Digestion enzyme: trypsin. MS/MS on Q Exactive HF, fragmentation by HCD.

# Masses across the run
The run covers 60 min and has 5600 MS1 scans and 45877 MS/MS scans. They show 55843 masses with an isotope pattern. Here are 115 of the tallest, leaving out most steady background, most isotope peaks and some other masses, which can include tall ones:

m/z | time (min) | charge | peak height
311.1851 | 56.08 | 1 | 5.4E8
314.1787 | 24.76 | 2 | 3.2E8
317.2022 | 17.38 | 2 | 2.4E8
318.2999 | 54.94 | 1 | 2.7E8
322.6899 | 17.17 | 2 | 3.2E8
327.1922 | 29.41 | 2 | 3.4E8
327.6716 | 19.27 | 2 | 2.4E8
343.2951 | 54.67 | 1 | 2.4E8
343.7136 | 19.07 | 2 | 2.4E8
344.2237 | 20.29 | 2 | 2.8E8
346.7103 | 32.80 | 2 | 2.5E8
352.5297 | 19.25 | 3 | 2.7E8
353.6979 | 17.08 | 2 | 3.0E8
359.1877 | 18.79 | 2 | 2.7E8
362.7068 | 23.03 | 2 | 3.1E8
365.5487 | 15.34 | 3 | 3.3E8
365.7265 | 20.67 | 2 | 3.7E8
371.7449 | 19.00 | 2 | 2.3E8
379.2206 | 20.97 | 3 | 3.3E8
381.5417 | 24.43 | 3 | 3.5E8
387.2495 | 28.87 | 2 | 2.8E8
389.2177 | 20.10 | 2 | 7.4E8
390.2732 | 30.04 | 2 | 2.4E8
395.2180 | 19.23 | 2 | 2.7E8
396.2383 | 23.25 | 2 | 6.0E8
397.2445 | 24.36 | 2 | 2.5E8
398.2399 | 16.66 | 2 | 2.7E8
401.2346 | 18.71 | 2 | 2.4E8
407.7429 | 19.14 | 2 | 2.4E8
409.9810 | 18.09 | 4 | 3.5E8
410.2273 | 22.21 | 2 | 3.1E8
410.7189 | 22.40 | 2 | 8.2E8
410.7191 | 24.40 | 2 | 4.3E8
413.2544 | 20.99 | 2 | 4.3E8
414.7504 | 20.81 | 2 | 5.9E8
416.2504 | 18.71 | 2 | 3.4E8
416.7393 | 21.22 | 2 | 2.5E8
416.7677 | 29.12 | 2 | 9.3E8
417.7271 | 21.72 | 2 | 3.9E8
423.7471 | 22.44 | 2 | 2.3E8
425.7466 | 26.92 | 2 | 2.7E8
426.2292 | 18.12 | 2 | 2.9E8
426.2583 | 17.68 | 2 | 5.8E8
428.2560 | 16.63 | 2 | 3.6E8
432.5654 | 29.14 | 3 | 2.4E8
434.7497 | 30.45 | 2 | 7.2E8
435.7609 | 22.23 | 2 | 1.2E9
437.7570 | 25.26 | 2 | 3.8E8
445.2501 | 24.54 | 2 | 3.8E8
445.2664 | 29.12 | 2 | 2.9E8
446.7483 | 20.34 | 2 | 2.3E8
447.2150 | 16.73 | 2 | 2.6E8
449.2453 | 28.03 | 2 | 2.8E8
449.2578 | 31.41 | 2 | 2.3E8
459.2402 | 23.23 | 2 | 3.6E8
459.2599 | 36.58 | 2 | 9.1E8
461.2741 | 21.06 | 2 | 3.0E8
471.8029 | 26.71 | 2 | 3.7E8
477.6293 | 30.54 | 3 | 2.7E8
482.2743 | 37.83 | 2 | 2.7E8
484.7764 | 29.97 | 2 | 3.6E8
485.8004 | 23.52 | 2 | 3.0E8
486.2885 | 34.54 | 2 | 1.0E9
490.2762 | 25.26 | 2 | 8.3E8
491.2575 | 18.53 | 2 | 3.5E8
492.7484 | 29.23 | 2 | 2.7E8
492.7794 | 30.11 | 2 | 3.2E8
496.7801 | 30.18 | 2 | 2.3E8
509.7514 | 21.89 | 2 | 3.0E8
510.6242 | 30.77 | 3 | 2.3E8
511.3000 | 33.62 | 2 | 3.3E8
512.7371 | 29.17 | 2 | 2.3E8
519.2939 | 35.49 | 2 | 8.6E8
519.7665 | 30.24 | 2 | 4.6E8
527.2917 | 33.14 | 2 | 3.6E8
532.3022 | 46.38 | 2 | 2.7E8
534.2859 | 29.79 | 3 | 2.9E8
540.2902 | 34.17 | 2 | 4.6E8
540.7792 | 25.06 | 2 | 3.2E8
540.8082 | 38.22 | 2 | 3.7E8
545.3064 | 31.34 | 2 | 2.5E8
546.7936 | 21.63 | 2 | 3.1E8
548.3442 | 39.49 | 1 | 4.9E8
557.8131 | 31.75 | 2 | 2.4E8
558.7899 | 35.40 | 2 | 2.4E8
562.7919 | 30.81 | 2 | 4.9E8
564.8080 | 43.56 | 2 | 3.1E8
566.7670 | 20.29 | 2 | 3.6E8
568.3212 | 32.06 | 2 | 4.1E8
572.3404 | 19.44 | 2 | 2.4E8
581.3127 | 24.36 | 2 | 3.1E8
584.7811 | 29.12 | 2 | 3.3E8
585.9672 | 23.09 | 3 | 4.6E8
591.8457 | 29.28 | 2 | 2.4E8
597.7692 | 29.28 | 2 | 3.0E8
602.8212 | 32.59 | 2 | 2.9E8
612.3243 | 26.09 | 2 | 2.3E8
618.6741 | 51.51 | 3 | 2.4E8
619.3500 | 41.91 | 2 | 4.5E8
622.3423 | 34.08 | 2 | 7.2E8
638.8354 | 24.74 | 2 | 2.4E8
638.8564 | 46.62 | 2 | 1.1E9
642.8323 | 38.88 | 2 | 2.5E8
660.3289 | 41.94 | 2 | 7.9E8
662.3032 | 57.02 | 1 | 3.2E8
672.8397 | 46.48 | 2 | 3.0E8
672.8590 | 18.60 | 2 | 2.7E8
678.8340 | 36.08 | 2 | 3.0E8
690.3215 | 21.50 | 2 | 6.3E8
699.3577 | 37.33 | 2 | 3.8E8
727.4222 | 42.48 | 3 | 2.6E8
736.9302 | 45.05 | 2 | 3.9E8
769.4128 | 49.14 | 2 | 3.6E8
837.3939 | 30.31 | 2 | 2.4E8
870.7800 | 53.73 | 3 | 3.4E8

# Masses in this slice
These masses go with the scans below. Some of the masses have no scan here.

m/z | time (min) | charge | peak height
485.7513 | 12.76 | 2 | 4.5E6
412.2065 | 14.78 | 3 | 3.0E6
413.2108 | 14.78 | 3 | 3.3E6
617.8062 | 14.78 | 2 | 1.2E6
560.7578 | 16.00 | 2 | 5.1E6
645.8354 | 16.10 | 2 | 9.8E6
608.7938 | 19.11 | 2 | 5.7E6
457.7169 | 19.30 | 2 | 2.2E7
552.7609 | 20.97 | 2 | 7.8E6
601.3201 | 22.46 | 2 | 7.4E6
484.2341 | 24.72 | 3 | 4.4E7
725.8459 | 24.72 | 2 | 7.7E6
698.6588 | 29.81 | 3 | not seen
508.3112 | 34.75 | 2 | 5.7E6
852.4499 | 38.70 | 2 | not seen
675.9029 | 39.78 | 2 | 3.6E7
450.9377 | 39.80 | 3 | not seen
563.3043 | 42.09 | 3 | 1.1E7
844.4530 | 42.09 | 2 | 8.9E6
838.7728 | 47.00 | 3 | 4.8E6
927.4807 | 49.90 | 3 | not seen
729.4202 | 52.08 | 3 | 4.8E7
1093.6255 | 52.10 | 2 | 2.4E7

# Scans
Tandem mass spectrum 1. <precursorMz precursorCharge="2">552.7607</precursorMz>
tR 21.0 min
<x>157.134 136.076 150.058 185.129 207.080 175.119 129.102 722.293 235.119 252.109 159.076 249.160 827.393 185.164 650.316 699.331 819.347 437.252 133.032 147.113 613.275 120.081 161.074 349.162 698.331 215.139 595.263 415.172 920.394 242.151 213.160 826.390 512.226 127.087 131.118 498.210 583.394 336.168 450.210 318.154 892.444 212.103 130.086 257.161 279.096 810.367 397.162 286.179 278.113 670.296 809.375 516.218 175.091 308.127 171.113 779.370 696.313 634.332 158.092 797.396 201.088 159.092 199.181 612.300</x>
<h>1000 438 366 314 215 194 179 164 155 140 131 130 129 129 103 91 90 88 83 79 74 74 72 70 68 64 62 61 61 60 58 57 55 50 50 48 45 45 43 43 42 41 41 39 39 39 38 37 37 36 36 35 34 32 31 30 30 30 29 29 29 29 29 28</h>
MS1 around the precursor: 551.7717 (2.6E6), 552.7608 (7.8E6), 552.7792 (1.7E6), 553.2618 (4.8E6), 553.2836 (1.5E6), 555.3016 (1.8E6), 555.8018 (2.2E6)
Plausible peptides:
- AITPHNYTGM (near certain, 99%)
Annotated peaks:
150.058	y1 +M
207.080	y2 +G
308.127	y3 +T
722.293	y6 +HNY
819.347	y7 +P
920.394	y8 +T
185.129	b2 +AI
286.179	b3 +T
634.332	b6 +PHN
797.396	b7 +Y
157.134	a2
159.076	int. TG
215.139	int. IT
235.119	int. PH
252.109	int. HN
278.113	int. NY
318.154	int. TPH-H2O
336.168	int. TPH
349.162	int. PHN
415.172	int. HNY
450.210	int. TPHN
512.226	int. PHNY
516.218	int. HNYT
613.275	int. PHNYT
670.296	int. PHNYTG
136.076	imm. Y

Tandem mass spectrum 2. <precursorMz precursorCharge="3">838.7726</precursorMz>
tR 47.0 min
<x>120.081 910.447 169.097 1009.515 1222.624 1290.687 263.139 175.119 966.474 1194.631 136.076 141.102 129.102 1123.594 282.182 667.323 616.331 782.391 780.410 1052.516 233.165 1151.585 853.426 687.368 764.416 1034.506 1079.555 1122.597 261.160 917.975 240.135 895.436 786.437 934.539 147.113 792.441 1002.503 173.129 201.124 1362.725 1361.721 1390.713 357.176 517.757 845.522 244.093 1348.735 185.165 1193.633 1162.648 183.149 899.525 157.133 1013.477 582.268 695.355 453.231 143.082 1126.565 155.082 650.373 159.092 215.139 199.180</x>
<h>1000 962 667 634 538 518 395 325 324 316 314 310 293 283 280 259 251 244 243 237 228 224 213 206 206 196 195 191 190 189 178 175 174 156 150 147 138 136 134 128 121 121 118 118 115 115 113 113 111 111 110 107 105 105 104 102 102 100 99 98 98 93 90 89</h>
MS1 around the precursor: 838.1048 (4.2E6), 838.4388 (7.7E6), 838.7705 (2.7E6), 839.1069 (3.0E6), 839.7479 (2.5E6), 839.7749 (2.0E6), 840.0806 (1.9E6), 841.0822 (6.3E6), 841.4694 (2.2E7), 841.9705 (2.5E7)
Plausible peptides:
- SRPYLFSNSVAPAIIGASLEM[Oxidation]FK (likely, 75%)
Annotated peaks:
147.113	y1 +K
764.416	b6
1052.516	b9 +SNS
1151.585	b10 +V
1222.624	b11 +A
1390.713	b13 +PA
129.102	y1-H2O
1034.506	b9-H2O
517.757	b9-H2O^2
1123.594	a10
1194.631	a11
1362.725	a13
240.135	int. APA
282.182	int. PAI
120.081	imm. F
136.076	imm. Y

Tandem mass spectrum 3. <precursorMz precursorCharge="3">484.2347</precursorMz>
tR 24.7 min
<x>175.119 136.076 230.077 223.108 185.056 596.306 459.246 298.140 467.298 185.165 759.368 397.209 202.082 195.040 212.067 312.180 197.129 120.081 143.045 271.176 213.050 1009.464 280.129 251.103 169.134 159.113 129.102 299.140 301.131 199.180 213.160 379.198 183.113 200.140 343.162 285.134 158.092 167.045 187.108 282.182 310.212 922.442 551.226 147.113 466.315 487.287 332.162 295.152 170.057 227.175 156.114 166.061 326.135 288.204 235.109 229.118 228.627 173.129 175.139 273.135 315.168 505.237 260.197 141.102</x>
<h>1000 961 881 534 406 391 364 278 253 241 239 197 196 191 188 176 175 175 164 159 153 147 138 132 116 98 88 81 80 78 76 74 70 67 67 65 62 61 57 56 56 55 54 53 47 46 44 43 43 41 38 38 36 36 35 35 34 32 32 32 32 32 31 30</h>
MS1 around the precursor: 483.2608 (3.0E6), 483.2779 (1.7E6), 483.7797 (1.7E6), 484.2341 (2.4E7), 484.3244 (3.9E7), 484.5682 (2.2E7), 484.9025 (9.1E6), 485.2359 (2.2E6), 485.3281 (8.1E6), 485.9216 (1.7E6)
Plausible peptides:
- DNLVSYYHFHR (near certain, 99%)
Annotated peaks:
175.119	y1 +R
312.180	y2 +H
459.246	y3 +F
596.306	y4 +H
759.368	y5 +Y
1009.464	y7 +SY
505.237	y7^2
230.077	b2 +DN
343.162	b3 +L
158.092	y1-NH3
295.152	y2-NH3
212.067	b2-H2O
213.050	b2-NH3
326.135	b3-NH3
202.082	a2
315.168	a3
159.113	int. VS-CO
185.165	int. LV-CO
187.108	int. VS
213.160	int. LV
223.108	int. SY-CO
251.103	int. SY
273.135	int. YH-CO
285.134	int. HF
301.131	int. YH
551.226	int. SYYH
120.081	imm. F
136.076	imm. Y

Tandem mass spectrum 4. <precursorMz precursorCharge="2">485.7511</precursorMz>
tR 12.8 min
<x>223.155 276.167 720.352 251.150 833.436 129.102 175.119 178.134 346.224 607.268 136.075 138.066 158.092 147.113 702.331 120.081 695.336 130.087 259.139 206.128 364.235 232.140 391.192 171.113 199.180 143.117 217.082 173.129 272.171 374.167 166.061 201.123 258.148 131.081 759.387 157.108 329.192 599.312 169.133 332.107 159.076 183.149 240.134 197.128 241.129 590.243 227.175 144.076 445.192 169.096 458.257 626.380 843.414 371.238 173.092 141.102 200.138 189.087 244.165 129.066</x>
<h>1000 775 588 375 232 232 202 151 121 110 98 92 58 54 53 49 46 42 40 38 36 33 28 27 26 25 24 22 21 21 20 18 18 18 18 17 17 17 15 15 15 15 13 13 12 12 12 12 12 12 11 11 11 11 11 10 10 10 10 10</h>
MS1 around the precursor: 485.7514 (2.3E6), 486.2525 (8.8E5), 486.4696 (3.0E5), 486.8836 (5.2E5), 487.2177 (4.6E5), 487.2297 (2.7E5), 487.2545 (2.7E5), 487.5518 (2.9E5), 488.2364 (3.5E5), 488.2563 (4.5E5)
Plausible peptides:
- HILSEDTR (near certain, 99%)
Annotated peaks:
175.119	y1 +R
276.167	y2 +T
391.192	y3 +D
607.268	y5 +SE
720.352	y6 +L
833.436	y7 +I
251.150	b2 +HI
364.235	b3 +L
695.336	b6 +SED
157.108	y1-H2O
158.092	y1-NH3
259.139	y2-NH3
374.167	y3-NH3
590.243	y5-NH3
346.224	b3-H2O
223.155	a2
173.129	int. LS-CO
189.087	int. SE-CO
199.180	int. IL-CO
201.123	int. LS
217.082	int. SE
227.175	int. IL
332.107	int. SED
445.192	int. LSED

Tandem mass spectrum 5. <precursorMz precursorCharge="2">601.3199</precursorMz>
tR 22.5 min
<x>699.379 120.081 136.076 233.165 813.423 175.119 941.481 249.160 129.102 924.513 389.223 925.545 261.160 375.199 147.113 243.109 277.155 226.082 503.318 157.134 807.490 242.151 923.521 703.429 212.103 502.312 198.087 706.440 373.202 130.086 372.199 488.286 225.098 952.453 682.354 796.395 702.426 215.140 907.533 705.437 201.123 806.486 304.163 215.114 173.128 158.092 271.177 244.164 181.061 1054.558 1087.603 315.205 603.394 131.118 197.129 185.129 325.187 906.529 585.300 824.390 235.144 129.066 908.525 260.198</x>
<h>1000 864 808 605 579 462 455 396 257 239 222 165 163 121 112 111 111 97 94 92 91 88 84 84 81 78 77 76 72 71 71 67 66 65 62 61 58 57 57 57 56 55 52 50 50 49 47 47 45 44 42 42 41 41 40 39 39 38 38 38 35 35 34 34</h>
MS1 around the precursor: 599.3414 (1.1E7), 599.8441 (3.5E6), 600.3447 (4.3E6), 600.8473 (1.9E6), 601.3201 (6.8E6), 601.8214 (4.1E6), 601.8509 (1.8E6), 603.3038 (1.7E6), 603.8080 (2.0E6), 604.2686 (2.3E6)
Plausible peptides:
- FLQNPNLAER (near certain, 99%)
Annotated peaks:
175.119	y1 +R
304.163	y2 +E
375.199	y3 +A
488.286	y4 +L
699.379	y6 +PN
813.423	y7 +N
941.481	y8 +Q
1054.558	y9 +L
261.160	b2 +FL
389.223	b3 +Q
158.092	y1-NH3
585.300	y5-NH3
682.354	y6-NH3
796.395	y7-NH3
233.165	a2
157.134	int. LA-CO
185.129	int. LA
212.103	int. NP
215.114	int. QN-CO
242.151	int. LQ
243.109	int. QN
325.187	int. PNL
120.081	imm. F

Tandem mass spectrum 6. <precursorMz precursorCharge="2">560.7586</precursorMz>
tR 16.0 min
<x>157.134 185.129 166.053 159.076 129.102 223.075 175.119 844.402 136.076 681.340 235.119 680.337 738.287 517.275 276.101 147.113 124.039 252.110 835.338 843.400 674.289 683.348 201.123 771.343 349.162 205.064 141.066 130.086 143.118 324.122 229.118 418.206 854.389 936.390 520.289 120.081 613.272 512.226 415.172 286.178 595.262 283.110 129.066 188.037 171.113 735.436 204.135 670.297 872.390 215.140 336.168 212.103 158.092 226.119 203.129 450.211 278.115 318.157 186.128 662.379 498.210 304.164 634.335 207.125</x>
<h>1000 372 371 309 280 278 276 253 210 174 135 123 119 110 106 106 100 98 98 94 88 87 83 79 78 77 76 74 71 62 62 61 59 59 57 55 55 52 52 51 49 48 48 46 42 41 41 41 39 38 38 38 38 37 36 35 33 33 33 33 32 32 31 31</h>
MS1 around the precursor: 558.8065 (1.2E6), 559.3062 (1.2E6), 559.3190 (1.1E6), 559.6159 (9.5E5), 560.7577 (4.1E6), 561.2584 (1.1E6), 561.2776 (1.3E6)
Against scan 1, this peptide measures about 16.00 Da heavier. Shared peaks include scan 1's b2, b3 and b6. Moved by the same mass: scan 1's y1 to 166.053, y2 to 223.075, y3 to 324.122, y6 to 738.287, y7 to 835.338.
Plausible peptides:
- AITPHNYTGM[Oxidation] (near certain, 99%)
Annotated peaks:
166.053	y1 +M[Oxidation]
223.075	y2 +G
324.122	y3 +T
738.287	y6 +HNY
835.338	y7 +P
936.390	y8 +T
185.129	b2 +AI
286.178	b3 +T
520.289	b5 +PH
634.335	b6 +N
159.076	y2-CH4SO
205.064	y2-H2O
674.289	y6-CH4SO
771.343	y7-CH4SO
872.390	y8-CH4SO
157.134	a2
318.157	int. TPH-H2O
336.168	int. TPH
349.162	int. PHN
415.172	int. HNY
450.211	int. TPHN
512.226	int. PHNY
613.272	int. PHNYT
670.297	int. PHNYTG
136.076	imm. Y
Further peaks fit a co-eluting peptide: AGM[Oxidation]YYVNER, charge 2, m/z 559.75; its peaks: b2 129.066, y1 175.119, b3 276.101, y2 304.164, y3 418.206, y4 517.275, y5 680.337, y6 843.400

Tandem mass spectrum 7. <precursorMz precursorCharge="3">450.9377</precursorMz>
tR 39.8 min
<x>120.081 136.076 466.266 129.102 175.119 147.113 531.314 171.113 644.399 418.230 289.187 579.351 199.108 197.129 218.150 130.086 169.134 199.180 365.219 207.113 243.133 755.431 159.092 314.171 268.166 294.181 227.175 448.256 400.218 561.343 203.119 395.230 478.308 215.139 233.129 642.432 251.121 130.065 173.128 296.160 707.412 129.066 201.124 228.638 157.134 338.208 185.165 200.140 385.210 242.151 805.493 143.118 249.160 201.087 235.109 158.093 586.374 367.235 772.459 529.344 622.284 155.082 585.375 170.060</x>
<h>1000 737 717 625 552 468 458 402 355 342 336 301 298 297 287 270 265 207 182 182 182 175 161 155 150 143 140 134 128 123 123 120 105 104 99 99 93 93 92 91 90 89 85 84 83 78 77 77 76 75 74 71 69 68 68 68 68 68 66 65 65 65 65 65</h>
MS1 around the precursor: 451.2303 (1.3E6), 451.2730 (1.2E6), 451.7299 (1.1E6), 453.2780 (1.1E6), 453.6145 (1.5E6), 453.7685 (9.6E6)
Plausible peptides:
- TPPVAIQLLEAAK (near certain, 99%)
Annotated peaks:
147.113	y1 +K
218.150	y2 +A
289.187	y3 +A
418.230	y4 +E
531.314	y5 +L
644.399	y6 +L
772.459	y7 +Q
199.108	b2 +TP
296.160	b3 +P
395.230	b4 +V
466.266	b5 +A
579.351	b6 +I
707.412	b7 +Q
129.102	y1-H2O
130.086	y1-NH3
200.140	y2-H2O
201.124	y2-NH3
400.218	y4-H2O
755.431	y7-NH3
448.256	b5-H2O
561.343	b6-H2O
171.113	a2
268.166	a3
367.235	a4
169.134	int. PV-CO
197.129	int. PV
199.180	int. LL-CO
201.087	int. EA
215.139	int. LE-CO
227.175	int. LL
242.151	int. IQ
243.133	int. LE
294.181	int. PPV
314.171	int. LEA
365.219	int. PPVA
385.210	int. LEAA

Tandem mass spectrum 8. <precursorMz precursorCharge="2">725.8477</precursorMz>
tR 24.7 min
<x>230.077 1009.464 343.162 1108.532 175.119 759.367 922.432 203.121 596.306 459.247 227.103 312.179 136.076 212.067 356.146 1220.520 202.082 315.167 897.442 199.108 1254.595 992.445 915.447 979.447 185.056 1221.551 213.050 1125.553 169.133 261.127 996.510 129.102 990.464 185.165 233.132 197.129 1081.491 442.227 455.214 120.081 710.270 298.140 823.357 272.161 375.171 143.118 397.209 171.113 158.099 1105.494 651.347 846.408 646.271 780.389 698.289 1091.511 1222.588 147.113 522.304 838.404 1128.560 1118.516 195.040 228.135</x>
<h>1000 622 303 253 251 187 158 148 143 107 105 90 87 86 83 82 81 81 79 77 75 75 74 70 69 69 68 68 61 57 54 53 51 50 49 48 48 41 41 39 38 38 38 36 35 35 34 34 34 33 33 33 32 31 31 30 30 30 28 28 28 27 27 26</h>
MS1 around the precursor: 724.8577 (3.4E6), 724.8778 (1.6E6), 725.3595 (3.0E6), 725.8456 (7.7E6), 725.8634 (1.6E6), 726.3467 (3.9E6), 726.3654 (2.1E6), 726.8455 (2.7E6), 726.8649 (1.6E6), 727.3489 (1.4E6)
The same neutral mass as scan 3, at another charge and at about the same time. Shared peaks include scan 3's b2, b3, y1, y2, y3, y4, y5 and y7.
Plausible peptides:
- DNLVSYYHFHR (near certain, 99%)
Annotated peaks:
175.119	y1 +R
312.179	y2 +H
459.247	y3 +F
596.306	y4 +H
759.367	y5 +Y
922.432	y6 +Y
1009.464	y7 +S
1108.532	y8 +V
230.077	b2 +DN
343.162	b3 +L
442.227	b4 +V
992.445	b8
1091.511	y8-NH3
212.067	b2-H2O
213.050	b2-NH3
202.082	a2
315.167	a3
228.135	int. NL
120.081	imm. F
136.076	imm. Y
Further peaks fit a co-eluting peptide: VPEEVNEELAYR, charge 2, m/z 724.36; its peaks: b2 197.129, b4 455.214, y4 522.304, y5 651.347, y6 780.389

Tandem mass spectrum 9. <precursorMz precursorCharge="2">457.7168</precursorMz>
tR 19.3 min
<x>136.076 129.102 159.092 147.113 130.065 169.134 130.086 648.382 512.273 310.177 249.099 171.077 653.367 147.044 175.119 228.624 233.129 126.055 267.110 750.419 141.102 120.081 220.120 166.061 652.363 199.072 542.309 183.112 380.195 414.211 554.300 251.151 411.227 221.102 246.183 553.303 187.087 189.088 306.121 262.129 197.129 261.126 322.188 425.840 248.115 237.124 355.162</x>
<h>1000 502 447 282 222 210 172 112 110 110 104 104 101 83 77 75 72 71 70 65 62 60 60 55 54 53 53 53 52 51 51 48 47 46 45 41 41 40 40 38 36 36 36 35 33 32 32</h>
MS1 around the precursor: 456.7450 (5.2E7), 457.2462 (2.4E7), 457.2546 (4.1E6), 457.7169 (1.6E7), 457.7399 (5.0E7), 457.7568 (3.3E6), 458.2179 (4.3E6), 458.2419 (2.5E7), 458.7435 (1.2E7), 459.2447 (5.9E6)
Plausible peptides: unidentified

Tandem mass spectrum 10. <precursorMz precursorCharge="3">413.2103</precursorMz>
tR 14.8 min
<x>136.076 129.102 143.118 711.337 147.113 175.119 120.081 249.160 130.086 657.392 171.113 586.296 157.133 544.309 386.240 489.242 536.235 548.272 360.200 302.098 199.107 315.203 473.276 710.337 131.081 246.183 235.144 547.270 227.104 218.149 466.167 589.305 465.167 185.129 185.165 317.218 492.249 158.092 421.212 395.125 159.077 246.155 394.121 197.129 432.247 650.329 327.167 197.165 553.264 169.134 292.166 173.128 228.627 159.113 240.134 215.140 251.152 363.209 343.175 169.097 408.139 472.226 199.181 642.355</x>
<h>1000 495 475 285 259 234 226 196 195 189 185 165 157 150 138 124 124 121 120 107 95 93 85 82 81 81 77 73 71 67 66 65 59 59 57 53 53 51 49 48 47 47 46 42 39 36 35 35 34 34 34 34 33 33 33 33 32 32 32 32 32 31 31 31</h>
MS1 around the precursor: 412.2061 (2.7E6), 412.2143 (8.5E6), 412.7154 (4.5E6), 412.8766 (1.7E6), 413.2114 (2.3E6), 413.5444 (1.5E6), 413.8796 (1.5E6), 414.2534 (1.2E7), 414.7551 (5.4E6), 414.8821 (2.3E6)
Plausible peptides:
- KYEDLPENAR isolated at M+3 (near certain, 99%)
Annotated peaks:
175.119	y1 +R
246.155	y2 +A
360.200	y3 +N
489.242	y4 +E
586.296	y5 +P
472.226	y8^2 +EDL
292.166	b2 +KY
421.212	b3 +E
536.235	b4 +D
158.092	y1-NH3
343.175	y3-NH3
408.139	int. YED
136.076	imm. Y

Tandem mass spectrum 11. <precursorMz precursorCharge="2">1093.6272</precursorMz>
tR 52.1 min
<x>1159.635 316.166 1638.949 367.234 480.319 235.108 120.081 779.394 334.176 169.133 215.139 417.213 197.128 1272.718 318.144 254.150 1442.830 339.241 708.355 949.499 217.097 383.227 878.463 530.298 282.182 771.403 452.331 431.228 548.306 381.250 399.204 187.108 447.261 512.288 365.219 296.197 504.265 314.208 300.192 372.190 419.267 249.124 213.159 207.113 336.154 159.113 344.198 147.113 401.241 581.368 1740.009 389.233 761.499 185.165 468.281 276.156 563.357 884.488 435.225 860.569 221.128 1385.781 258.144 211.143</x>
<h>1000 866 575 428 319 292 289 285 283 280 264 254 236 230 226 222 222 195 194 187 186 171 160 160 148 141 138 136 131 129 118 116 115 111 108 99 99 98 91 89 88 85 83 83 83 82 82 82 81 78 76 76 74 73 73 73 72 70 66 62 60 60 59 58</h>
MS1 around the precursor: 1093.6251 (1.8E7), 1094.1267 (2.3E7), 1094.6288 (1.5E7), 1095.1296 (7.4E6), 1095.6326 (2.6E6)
Plausible peptides:
- FSVLTPVGLLPIAVAGFDIEK (near certain, 99%)
Annotated peaks:
147.113	y1 +K
276.156	y2 +E
504.265	y4 +DI
708.355	y6 +GF
779.394	y7 +A
878.463	y8 +V
949.499	y9 +A
1159.635	y11 +PI
1272.718	y12 +L
1442.830	y14 +GL
1638.949	y16 +PV
1740.009	y17 +T
235.108	b2 +FS
334.176	b3 +V
447.261	b4 +L
548.306	b5 +T
258.144	y2-H2O
217.097	b2-H2O
316.166	b3-H2O
530.298	b5-H2O
207.113	a2
419.267	a4
159.113	int. SV-CO
169.133	int. PV-CO
185.165	int. VL-CO
187.108	int. SV
197.128	int. PV
211.143	int. LP
213.159	int. VL
215.139	int. LT
254.150	int. PVG
282.182	int. PIA
296.197	int. VLT-H2O
300.192	int. SVL
314.208	int. VLT
367.234	int. PVGL
381.250	int. GLLP
401.241	int. SVLT
480.319	int. PVGLL
120.081	imm. F

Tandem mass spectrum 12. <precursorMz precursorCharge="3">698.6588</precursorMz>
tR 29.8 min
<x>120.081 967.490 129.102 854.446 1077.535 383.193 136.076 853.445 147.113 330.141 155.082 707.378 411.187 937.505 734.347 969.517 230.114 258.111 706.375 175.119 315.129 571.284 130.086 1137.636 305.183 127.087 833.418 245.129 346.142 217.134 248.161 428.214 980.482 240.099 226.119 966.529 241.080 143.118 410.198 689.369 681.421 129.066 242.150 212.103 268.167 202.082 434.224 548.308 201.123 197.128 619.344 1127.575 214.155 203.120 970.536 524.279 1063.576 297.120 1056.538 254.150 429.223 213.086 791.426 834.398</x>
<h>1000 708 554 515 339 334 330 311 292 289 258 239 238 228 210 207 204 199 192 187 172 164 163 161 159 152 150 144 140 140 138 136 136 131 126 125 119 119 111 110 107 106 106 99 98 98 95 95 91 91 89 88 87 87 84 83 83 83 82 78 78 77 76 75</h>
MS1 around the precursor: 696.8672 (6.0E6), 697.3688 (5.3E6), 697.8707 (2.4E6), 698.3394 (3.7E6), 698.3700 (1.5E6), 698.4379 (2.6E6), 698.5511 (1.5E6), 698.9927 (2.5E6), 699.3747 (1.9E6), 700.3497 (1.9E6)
Plausible peptides:
- DKC[Carbamidomethyl]YTTTFPFVYHGETK (near certain, 99%)
Annotated peaks:
147.113	y1 +K
248.161	y2 +T
434.224	y4 +GE
571.284	y5 +H
734.347	y6 +Y
833.418	y7 +V
980.482	y8 +F
1077.535	y9 +P
129.102	y1-H2O
130.086	y1-NH3
226.119	b2-H2O
120.081	imm. F
136.076	imm. Y

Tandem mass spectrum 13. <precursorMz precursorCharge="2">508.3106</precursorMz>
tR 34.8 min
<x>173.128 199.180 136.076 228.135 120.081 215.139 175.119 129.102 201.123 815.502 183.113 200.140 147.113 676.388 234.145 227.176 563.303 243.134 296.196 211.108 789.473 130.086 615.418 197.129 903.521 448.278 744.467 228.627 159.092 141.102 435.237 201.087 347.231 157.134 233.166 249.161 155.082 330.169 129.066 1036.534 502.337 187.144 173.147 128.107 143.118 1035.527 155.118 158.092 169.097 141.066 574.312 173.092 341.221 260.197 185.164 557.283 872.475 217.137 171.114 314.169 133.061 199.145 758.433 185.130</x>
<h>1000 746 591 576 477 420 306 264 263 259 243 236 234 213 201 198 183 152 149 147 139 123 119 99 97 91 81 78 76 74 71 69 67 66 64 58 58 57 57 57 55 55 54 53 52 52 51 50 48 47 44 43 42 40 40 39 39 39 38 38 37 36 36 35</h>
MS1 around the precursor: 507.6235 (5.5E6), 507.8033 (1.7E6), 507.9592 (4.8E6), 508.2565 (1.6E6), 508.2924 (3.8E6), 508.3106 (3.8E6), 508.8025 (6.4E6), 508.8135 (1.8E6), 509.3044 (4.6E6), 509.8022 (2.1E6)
Plausible peptides:
- SIAEIITLR (very likely, 95%)
Annotated peaks:
175.119	y1 +R
502.337	y4 +ITL
615.418	y5 +I
744.467	y6 +E
815.502	y7 +A
201.123	b2 +SI
158.092	y1-NH3
183.113	b2-H2O
173.128	a2
314.169	int. IAE

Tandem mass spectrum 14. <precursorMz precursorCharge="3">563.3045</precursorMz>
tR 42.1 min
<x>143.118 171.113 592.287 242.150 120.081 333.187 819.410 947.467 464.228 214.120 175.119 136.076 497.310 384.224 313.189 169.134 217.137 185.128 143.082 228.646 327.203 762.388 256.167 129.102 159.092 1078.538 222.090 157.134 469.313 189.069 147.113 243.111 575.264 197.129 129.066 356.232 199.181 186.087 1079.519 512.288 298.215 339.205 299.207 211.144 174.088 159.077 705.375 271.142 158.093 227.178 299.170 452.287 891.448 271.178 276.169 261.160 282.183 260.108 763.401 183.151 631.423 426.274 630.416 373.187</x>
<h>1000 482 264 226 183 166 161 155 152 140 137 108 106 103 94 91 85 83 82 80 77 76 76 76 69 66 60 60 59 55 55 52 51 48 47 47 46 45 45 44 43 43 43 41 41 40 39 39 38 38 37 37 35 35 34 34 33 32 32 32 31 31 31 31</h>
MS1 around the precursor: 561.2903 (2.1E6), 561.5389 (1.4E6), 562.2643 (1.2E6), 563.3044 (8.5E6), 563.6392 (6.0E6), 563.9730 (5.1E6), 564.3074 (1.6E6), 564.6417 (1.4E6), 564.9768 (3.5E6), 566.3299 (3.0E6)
Plausible peptides:
- GLAAALLMGAGGIQMGTR (near certain, 99%)
Annotated peaks:
175.119	y1 +R
276.169	y2 +T
333.187	y3 +G
464.228	y4 +M
592.287	y5 +Q
705.375	y6 +I
762.388	y7 +G
819.410	y8 +G
947.467	y10 +GA
171.113	b2 +GL
242.150	b3 +A
313.189	b4 +A
384.224	b5 +A
497.310	b6 +L
158.093	y1-NH3
575.264	y5-NH3
373.187	y7-NH3^2
143.118	a2
356.232	a5
469.313	a6
129.066	int. GA
143.082	int. AA
157.134	int. LA-CO
159.077	int. GT
185.128	int. LA
186.087	int. GAG
189.069	int. MG
199.181	int. LL-CO
214.120	int. AAA
227.178	int. LL
243.111	int. GAGG
256.167	int. LAA
260.108	int. QM
299.170	int. GIQ
327.203	int. LAAA

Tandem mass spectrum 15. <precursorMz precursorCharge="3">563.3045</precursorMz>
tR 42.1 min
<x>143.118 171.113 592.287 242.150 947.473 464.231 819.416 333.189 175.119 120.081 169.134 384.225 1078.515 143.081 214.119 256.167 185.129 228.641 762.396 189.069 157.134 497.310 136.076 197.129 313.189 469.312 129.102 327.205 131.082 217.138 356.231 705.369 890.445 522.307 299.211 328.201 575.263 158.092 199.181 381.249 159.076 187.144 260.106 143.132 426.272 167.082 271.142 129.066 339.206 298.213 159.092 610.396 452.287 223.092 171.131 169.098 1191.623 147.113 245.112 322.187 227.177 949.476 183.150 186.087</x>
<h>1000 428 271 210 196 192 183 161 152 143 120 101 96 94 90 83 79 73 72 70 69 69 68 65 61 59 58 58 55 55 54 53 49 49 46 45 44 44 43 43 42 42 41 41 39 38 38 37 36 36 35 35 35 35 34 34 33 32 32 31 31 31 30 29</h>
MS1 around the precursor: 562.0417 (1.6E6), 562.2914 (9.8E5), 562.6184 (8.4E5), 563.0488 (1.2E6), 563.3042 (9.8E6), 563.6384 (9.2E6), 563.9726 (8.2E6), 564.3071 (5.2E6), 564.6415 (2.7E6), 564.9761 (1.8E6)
Same precursor as scan 14 and at about the same time. The peaks in common include scan 14's y1, y3, y4, y5, y6, y7, y8 and y10.
Plausible peptides:
- GLAAALLMGAGGIQMGTR (near certain, 99%)
Annotated peaks:
175.119	y1 +R
333.189	y3 +GT
464.231	y4 +M
592.287	y5 +Q
705.369	y6 +I
762.396	y7 +G
819.416	y8 +G
890.445	y9 +A
947.473	y10 +G
1078.515	y11 +M
171.113	b2 +GL
242.150	b3 +A
313.189	b4 +A
384.225	b5 +A
497.310	b6 +L
610.396	b7 +L
158.092	y1-NH3
575.263	y5-NH3
143.118	a2
356.231	a5
469.312	a6
129.066	int. GA
131.082	int. GT-CO
143.081	int. AA
157.134	int. LA-CO
159.076	int. GT
185.129	int. LA
186.087	int. GAG
189.069	int. MG
199.181	int. LL-CO
214.119	int. AAA
227.177	int. LL
256.167	int. LAA
260.106	int. QM
298.213	int. ALL
327.205	int. LAAA

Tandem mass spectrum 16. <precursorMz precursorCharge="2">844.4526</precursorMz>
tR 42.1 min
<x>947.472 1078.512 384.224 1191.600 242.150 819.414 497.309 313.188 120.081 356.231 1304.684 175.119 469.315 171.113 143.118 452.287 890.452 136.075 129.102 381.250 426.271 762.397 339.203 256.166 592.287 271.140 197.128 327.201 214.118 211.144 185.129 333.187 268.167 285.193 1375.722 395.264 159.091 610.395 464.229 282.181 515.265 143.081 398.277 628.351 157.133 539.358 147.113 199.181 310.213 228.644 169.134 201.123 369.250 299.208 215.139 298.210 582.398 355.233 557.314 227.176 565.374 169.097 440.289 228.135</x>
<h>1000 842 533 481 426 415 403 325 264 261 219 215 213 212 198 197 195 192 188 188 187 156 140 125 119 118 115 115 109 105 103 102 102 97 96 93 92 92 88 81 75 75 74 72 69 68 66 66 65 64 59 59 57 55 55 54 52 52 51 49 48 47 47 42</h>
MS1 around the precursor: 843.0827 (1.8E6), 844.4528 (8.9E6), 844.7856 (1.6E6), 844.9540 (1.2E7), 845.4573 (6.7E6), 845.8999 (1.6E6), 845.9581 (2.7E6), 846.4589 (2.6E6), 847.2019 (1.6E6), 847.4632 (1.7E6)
The same neutral mass as scan 14, in a different charge state and at about the same time. Recurring here: scan 14's b6, y1, y3, y4, y5, y7, y8 and y10.
Plausible peptides:
- GLAAALLMGAGGIQMGTR (near certain, 99%)
Annotated peaks:
175.119	y1 +R
333.187	y3 +GT
464.229	y4 +M
592.287	y5 +Q
762.397	y7 +GI
819.414	y8 +G
890.452	y9 +A
947.472	y10 +G
1078.512	y11 +M
1191.600	y12 +L
1304.684	y13 +L
1375.722	y14 +A
171.113	b2 +GL
242.150	b3 +A
313.188	b4 +A
384.224	b5 +A
497.309	b6 +L
610.395	b7 +L
143.118	a2
285.193	a4
356.231	a5
469.315	a6
582.398	a7
143.081	int. AA
157.133	int. LA-CO
185.129	int. LA
199.181	int. LL-CO
214.118	int. AAA
227.176	int. LL
228.135	int. GGI
256.166	int. LAA
298.210	int. ALL
327.201	int. LAAA
369.250	int. AALL

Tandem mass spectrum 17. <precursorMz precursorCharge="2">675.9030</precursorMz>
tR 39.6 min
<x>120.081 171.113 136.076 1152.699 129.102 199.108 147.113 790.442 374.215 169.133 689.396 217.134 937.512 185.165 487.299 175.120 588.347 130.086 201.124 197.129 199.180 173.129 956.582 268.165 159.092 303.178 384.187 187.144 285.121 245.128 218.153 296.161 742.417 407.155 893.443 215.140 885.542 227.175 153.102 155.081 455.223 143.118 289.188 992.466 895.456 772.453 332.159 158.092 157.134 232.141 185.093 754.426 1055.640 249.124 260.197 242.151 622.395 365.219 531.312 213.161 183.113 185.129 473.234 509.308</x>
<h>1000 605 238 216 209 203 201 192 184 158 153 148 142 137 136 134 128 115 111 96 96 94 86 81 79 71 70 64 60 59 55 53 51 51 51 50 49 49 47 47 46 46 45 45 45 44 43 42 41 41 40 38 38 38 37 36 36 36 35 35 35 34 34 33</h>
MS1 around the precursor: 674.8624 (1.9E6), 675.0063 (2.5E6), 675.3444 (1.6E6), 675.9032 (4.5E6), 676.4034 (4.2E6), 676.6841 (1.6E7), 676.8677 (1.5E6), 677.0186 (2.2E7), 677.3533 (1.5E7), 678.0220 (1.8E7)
The same neutral mass as scan 7, in a different charge state and at about the same time. Shared peaks include scan 7's b2, b3, y1, y2, y3, y5 and y7.
Plausible peptides:
- TPPVAIQLLEAAK (near certain, 99%)
Annotated peaks:
147.113	y1 +K
218.153	y2 +A
289.188	y3 +A
531.312	y5 +LE
772.453	y7 +QL
885.542	y8 +I
956.582	y9 +A
1055.640	y10 +V
1152.699	y11 +P
199.108	b2 +TP
296.161	b3 +P
129.102	y1-H2O
130.086	y1-NH3
201.124	y2-NH3
689.396	b7-H2O
171.113	a2
268.165	a3
365.219	int. PPVA
509.308	int. PVAIQ
622.395	int. PVAIQL

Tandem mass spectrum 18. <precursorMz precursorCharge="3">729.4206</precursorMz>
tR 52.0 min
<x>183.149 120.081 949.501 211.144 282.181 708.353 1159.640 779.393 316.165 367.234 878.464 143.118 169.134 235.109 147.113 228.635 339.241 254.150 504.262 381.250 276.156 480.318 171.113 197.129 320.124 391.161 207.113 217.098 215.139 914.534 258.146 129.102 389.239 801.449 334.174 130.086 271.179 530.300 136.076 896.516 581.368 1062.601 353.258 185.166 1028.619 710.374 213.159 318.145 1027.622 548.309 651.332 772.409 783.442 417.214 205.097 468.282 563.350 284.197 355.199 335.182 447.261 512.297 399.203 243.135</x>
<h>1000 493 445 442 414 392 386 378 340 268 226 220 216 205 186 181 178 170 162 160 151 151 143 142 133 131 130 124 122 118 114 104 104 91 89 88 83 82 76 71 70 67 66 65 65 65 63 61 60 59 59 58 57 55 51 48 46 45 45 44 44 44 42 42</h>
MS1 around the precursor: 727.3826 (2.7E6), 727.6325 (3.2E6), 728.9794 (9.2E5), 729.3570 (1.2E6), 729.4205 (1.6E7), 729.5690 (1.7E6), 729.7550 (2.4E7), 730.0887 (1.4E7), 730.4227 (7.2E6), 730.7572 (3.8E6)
Same neutral mass as scan 11, in a different charge state and at about the same time. Recurring here: scan 11's y1, y2, y4, y6, y7, y8, y9 and y11.
Plausible peptides:
- FSVLTPVGLLPIAVAGFDIEK (near certain, 99%)
Annotated peaks:
147.113	y1 +K
276.156	y2 +E
389.239	y3 +I
504.262	y4 +D
651.332	y5 +F
708.353	y6 +G
779.393	y7 +A
878.464	y8 +V
949.501	y9 +A
1159.640	y11 +PI
235.109	b2 +FS
334.174	b3 +V
447.261	b4 +L
548.309	b5 +T
801.449	b8 +PVG
914.534	b9 +L
1027.622	b10 +L
129.102	y1-H2O
130.086	y1-NH3
258.146	y2-H2O
217.098	b2-H2O
316.165	b3-H2O
530.300	b5-H2O
783.442	b8-H2O
896.516	b9-H2O
207.113	a2
143.118	int. GL-CO
169.134	int. PV-CO
171.113	int. GL
183.149	int. LP-CO
185.166	int. VL-CO
197.129	int. PV
205.097	int. GF
211.144	int. LP
213.159	int. VL
215.139	int. LT
243.135	int. IE
254.150	int. PVG
282.181	int. PIA
284.197	int. GLL
320.124	int. GFD
355.199	int. TPVG
367.234	int. PVGL
381.250	int. GLLP
391.161	int. AGFD
480.318	int. PVGLL
120.081	imm. F
1028.619	b10+i

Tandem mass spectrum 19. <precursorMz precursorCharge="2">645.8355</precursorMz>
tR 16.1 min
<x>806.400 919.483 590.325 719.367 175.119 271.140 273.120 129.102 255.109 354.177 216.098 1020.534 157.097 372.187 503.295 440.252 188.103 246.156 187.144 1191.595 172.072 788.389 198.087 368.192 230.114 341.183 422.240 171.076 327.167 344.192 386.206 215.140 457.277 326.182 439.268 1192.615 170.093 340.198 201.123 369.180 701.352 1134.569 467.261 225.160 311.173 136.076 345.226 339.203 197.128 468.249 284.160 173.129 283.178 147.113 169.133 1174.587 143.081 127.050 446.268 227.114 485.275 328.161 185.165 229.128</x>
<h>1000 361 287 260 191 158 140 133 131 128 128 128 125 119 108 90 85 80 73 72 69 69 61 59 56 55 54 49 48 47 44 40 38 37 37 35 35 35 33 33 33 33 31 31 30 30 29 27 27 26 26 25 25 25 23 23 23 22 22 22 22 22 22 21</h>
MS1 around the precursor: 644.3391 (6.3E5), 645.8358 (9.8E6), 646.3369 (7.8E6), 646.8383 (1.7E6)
Plausible peptides:
- VGNTLSESGTVAR (near certain, 99%)
Annotated peaks:
175.119	y1 +R
246.156	y2 +A
345.226	y3 +V
446.268	y4 +T
503.295	y5 +G
590.325	y6 +S
719.367	y7 +E
806.400	y8 +S
919.483	y9 +L
1020.534	y10 +T
1134.569	y11 +N
1191.595	y12 +G
157.097	b2 +VG
271.140	b3 +N
372.187	b4 +T
485.275	b5 +L
701.352	b7 +SE
229.128	y2-NH3
354.177	b4-H2O
467.261	b5-H2O
468.249	b5-NH3
129.102	a2
344.192	a4
457.277	a5
172.072	int. GN
173.129	int. LS-CO
187.144	int. TL-CO
188.103	int. NT-CO
197.128	int. TL-H2O
198.087	int. NT-H2O
201.123	int. LS
215.140	int. TL
216.098	int. NT
255.109	int. GNT-H2O
273.120	int. GNT
386.206	int. GNTL

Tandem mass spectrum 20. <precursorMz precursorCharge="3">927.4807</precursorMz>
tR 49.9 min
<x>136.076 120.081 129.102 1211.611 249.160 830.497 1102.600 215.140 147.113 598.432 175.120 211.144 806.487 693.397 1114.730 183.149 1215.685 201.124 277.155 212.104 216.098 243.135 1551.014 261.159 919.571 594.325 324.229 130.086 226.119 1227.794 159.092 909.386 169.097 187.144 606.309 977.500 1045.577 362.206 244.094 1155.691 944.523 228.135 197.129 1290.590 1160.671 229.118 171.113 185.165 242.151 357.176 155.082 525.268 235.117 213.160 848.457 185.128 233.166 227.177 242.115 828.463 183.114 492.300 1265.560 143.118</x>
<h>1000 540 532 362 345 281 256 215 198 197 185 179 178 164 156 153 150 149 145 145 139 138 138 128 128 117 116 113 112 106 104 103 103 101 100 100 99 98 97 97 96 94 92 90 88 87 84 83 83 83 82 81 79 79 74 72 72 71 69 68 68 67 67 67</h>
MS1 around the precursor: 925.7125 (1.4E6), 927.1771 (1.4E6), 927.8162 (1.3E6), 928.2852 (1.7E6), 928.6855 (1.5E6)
Plausible peptides:
- FVGMGGAMSALGADISVIGTNPAGIGLFR isolated at M+1 (very likely, 90%)
Annotated peaks:
175.120	y1 +R
492.300	y4 +GLF
830.497	y8
944.523	y9 +N
1045.577	y10 +T
1102.600	y11 +G
1215.685	y12 +I
909.386	b10
1265.560	b14
120.081	imm. F

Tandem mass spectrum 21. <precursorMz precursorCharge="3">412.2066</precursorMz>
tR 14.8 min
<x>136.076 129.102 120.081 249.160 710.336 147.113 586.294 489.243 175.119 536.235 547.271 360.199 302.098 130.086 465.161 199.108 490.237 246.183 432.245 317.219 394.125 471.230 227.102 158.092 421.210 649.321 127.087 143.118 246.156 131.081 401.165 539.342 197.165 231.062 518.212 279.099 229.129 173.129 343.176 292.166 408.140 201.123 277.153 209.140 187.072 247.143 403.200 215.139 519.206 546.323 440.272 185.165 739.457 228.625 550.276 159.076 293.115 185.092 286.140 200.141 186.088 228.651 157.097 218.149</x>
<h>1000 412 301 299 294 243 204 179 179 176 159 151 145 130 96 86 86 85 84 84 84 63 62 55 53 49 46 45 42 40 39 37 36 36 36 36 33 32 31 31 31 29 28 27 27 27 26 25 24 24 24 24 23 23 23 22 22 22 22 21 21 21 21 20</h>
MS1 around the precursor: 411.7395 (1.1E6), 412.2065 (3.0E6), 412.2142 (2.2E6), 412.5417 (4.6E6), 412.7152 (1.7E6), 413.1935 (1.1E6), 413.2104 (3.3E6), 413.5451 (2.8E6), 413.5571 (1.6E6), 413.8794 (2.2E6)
Plausible peptides:
- KYEDLPENAR (near certain, 99%)
Annotated peaks:
175.119	y1 +R
246.156	y2 +A
360.199	y3 +N
489.243	y4 +E
586.294	y5 +P
292.166	b2 +KY
421.210	b3 +E
536.235	b4 +D
649.321	b5 +L
158.092	y1-NH3
229.129	y2-NH3
343.176	y3-NH3
471.230	y4-H2O
403.200	b3-H2O
519.206	b4-NH3
408.140	int. YED
136.076	imm. Y

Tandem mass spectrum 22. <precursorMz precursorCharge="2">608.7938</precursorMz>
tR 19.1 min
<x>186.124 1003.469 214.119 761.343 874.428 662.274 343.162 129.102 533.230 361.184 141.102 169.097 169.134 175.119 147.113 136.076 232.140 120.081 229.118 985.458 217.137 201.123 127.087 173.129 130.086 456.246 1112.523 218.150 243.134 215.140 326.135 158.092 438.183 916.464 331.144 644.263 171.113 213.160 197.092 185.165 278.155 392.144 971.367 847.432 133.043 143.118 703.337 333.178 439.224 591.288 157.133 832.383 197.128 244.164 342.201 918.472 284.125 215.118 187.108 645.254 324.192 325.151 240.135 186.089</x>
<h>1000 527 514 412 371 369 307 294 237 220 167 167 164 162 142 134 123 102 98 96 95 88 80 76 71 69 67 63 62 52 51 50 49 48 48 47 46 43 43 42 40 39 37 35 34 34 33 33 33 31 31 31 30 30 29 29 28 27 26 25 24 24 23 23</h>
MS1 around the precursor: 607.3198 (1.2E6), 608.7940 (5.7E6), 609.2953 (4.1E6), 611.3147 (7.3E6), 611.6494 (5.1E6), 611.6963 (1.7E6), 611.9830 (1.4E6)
Plausible peptides:
- NVELVEGDEGR (near certain, 99%)
Annotated peaks:
175.119	y1 +R
232.140	y2 +G
361.184	y3 +E
533.230	y5 +GD
662.274	y6 +E
761.343	y7 +V
874.428	y8 +L
1003.469	y9 +E
214.119	b2 +NV
343.162	b3 +E
456.246	b4 +L
158.092	y1-NH3
644.263	y6-H2O
645.254	y6-NH3
197.092	b2-NH3
325.151	b3-H2O
326.135	b3-NH3
439.224	b4-NH3
186.124	a2
185.165	int. LV-CO
201.123	int. VE-CO
213.160	int. LV
215.140	int. EL-CO
229.118	int. VE
243.134	int. EL
324.192	int. VEL-H2O
342.201	int. VEL

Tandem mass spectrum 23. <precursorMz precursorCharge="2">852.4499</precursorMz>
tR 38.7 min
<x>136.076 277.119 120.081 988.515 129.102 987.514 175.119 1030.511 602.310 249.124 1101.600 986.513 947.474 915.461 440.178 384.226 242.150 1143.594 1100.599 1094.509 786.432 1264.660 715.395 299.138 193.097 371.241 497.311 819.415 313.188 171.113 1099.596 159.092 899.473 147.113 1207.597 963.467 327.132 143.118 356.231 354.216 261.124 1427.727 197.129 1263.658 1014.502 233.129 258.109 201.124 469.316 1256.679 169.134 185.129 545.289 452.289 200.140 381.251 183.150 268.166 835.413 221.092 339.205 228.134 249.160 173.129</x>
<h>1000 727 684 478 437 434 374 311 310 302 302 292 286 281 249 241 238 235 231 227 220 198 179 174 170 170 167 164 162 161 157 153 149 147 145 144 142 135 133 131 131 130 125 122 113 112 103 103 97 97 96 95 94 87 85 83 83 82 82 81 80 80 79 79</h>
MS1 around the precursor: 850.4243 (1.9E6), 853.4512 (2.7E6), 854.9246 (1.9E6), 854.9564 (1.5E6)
Compared with scan 14, this peptide measures about 15.99 Da heavier. Shared peaks include that scan's b2, b3, b4, b5, b6, y1, y8 and y10.
Plausible peptides:
- GLAAALLM[Oxidation]GAGGIQMGTR (very likely, 85%)
- GLAAALLMGAGGIQM[Oxidation]GTR (long shot, 15%)
Too few site-determining ions to place the modification firmly.
Annotated peaks (best match):
175.119	y1 +R
819.415	y8
947.474	y10 +GA
1094.509	y11 +M[Oxidation]
1207.597	y12 +L
171.113	b2 +GL
242.150	b3 +A
313.188	b4 +A
384.226	b5 +A
497.311	b6 +L
1030.511	y11-CH4SO
1143.594	y12-CH4SO
1256.679	y13-CH4SO
143.118	a2
356.231	a5
469.316	a6

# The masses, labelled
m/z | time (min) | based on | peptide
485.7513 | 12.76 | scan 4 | HILSEDTR
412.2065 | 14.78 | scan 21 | KYEDLPENAR
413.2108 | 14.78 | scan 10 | KYEDLPENAR isolated at M+3
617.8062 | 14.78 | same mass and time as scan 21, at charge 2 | KYEDLPENAR
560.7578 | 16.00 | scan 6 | AITPHNYTGM[Oxidation]
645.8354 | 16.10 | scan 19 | VGNTLSESGTVAR
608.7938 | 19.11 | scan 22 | NVELVEGDEGR
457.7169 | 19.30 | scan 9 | not assigned
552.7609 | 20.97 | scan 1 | AITPHNYTGM
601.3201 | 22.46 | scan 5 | FLQNPNLAER
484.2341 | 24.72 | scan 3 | DNLVSYYHFHR
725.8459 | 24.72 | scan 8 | DNLVSYYHFHR
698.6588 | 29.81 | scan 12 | DKC[Carbamidomethyl]YTTTFPFVYHGETK
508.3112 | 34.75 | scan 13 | SIAEIITLR
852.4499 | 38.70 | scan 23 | GLAAALLM[Oxidation]GAGGIQMGTR (site uncertain)
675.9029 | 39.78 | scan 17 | TPPVAIQLLEAAK
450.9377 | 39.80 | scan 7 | TPPVAIQLLEAAK
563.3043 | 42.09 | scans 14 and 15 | GLAAALLMGAGGIQMGTR
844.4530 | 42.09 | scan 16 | GLAAALLMGAGGIQMGTR
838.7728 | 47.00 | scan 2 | SRPYLFSNSVAPAIIGASLEM[Oxidation]FK (uncertain)
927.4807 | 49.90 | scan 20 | FVGMGGAMSALGADISVIGTNPAGIGLFR isolated at M+1
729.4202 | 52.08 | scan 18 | FSVLTPVGLLPIAVAGFDIEK
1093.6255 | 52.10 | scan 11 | FSVLTPVGLLPIAVAGFDIEK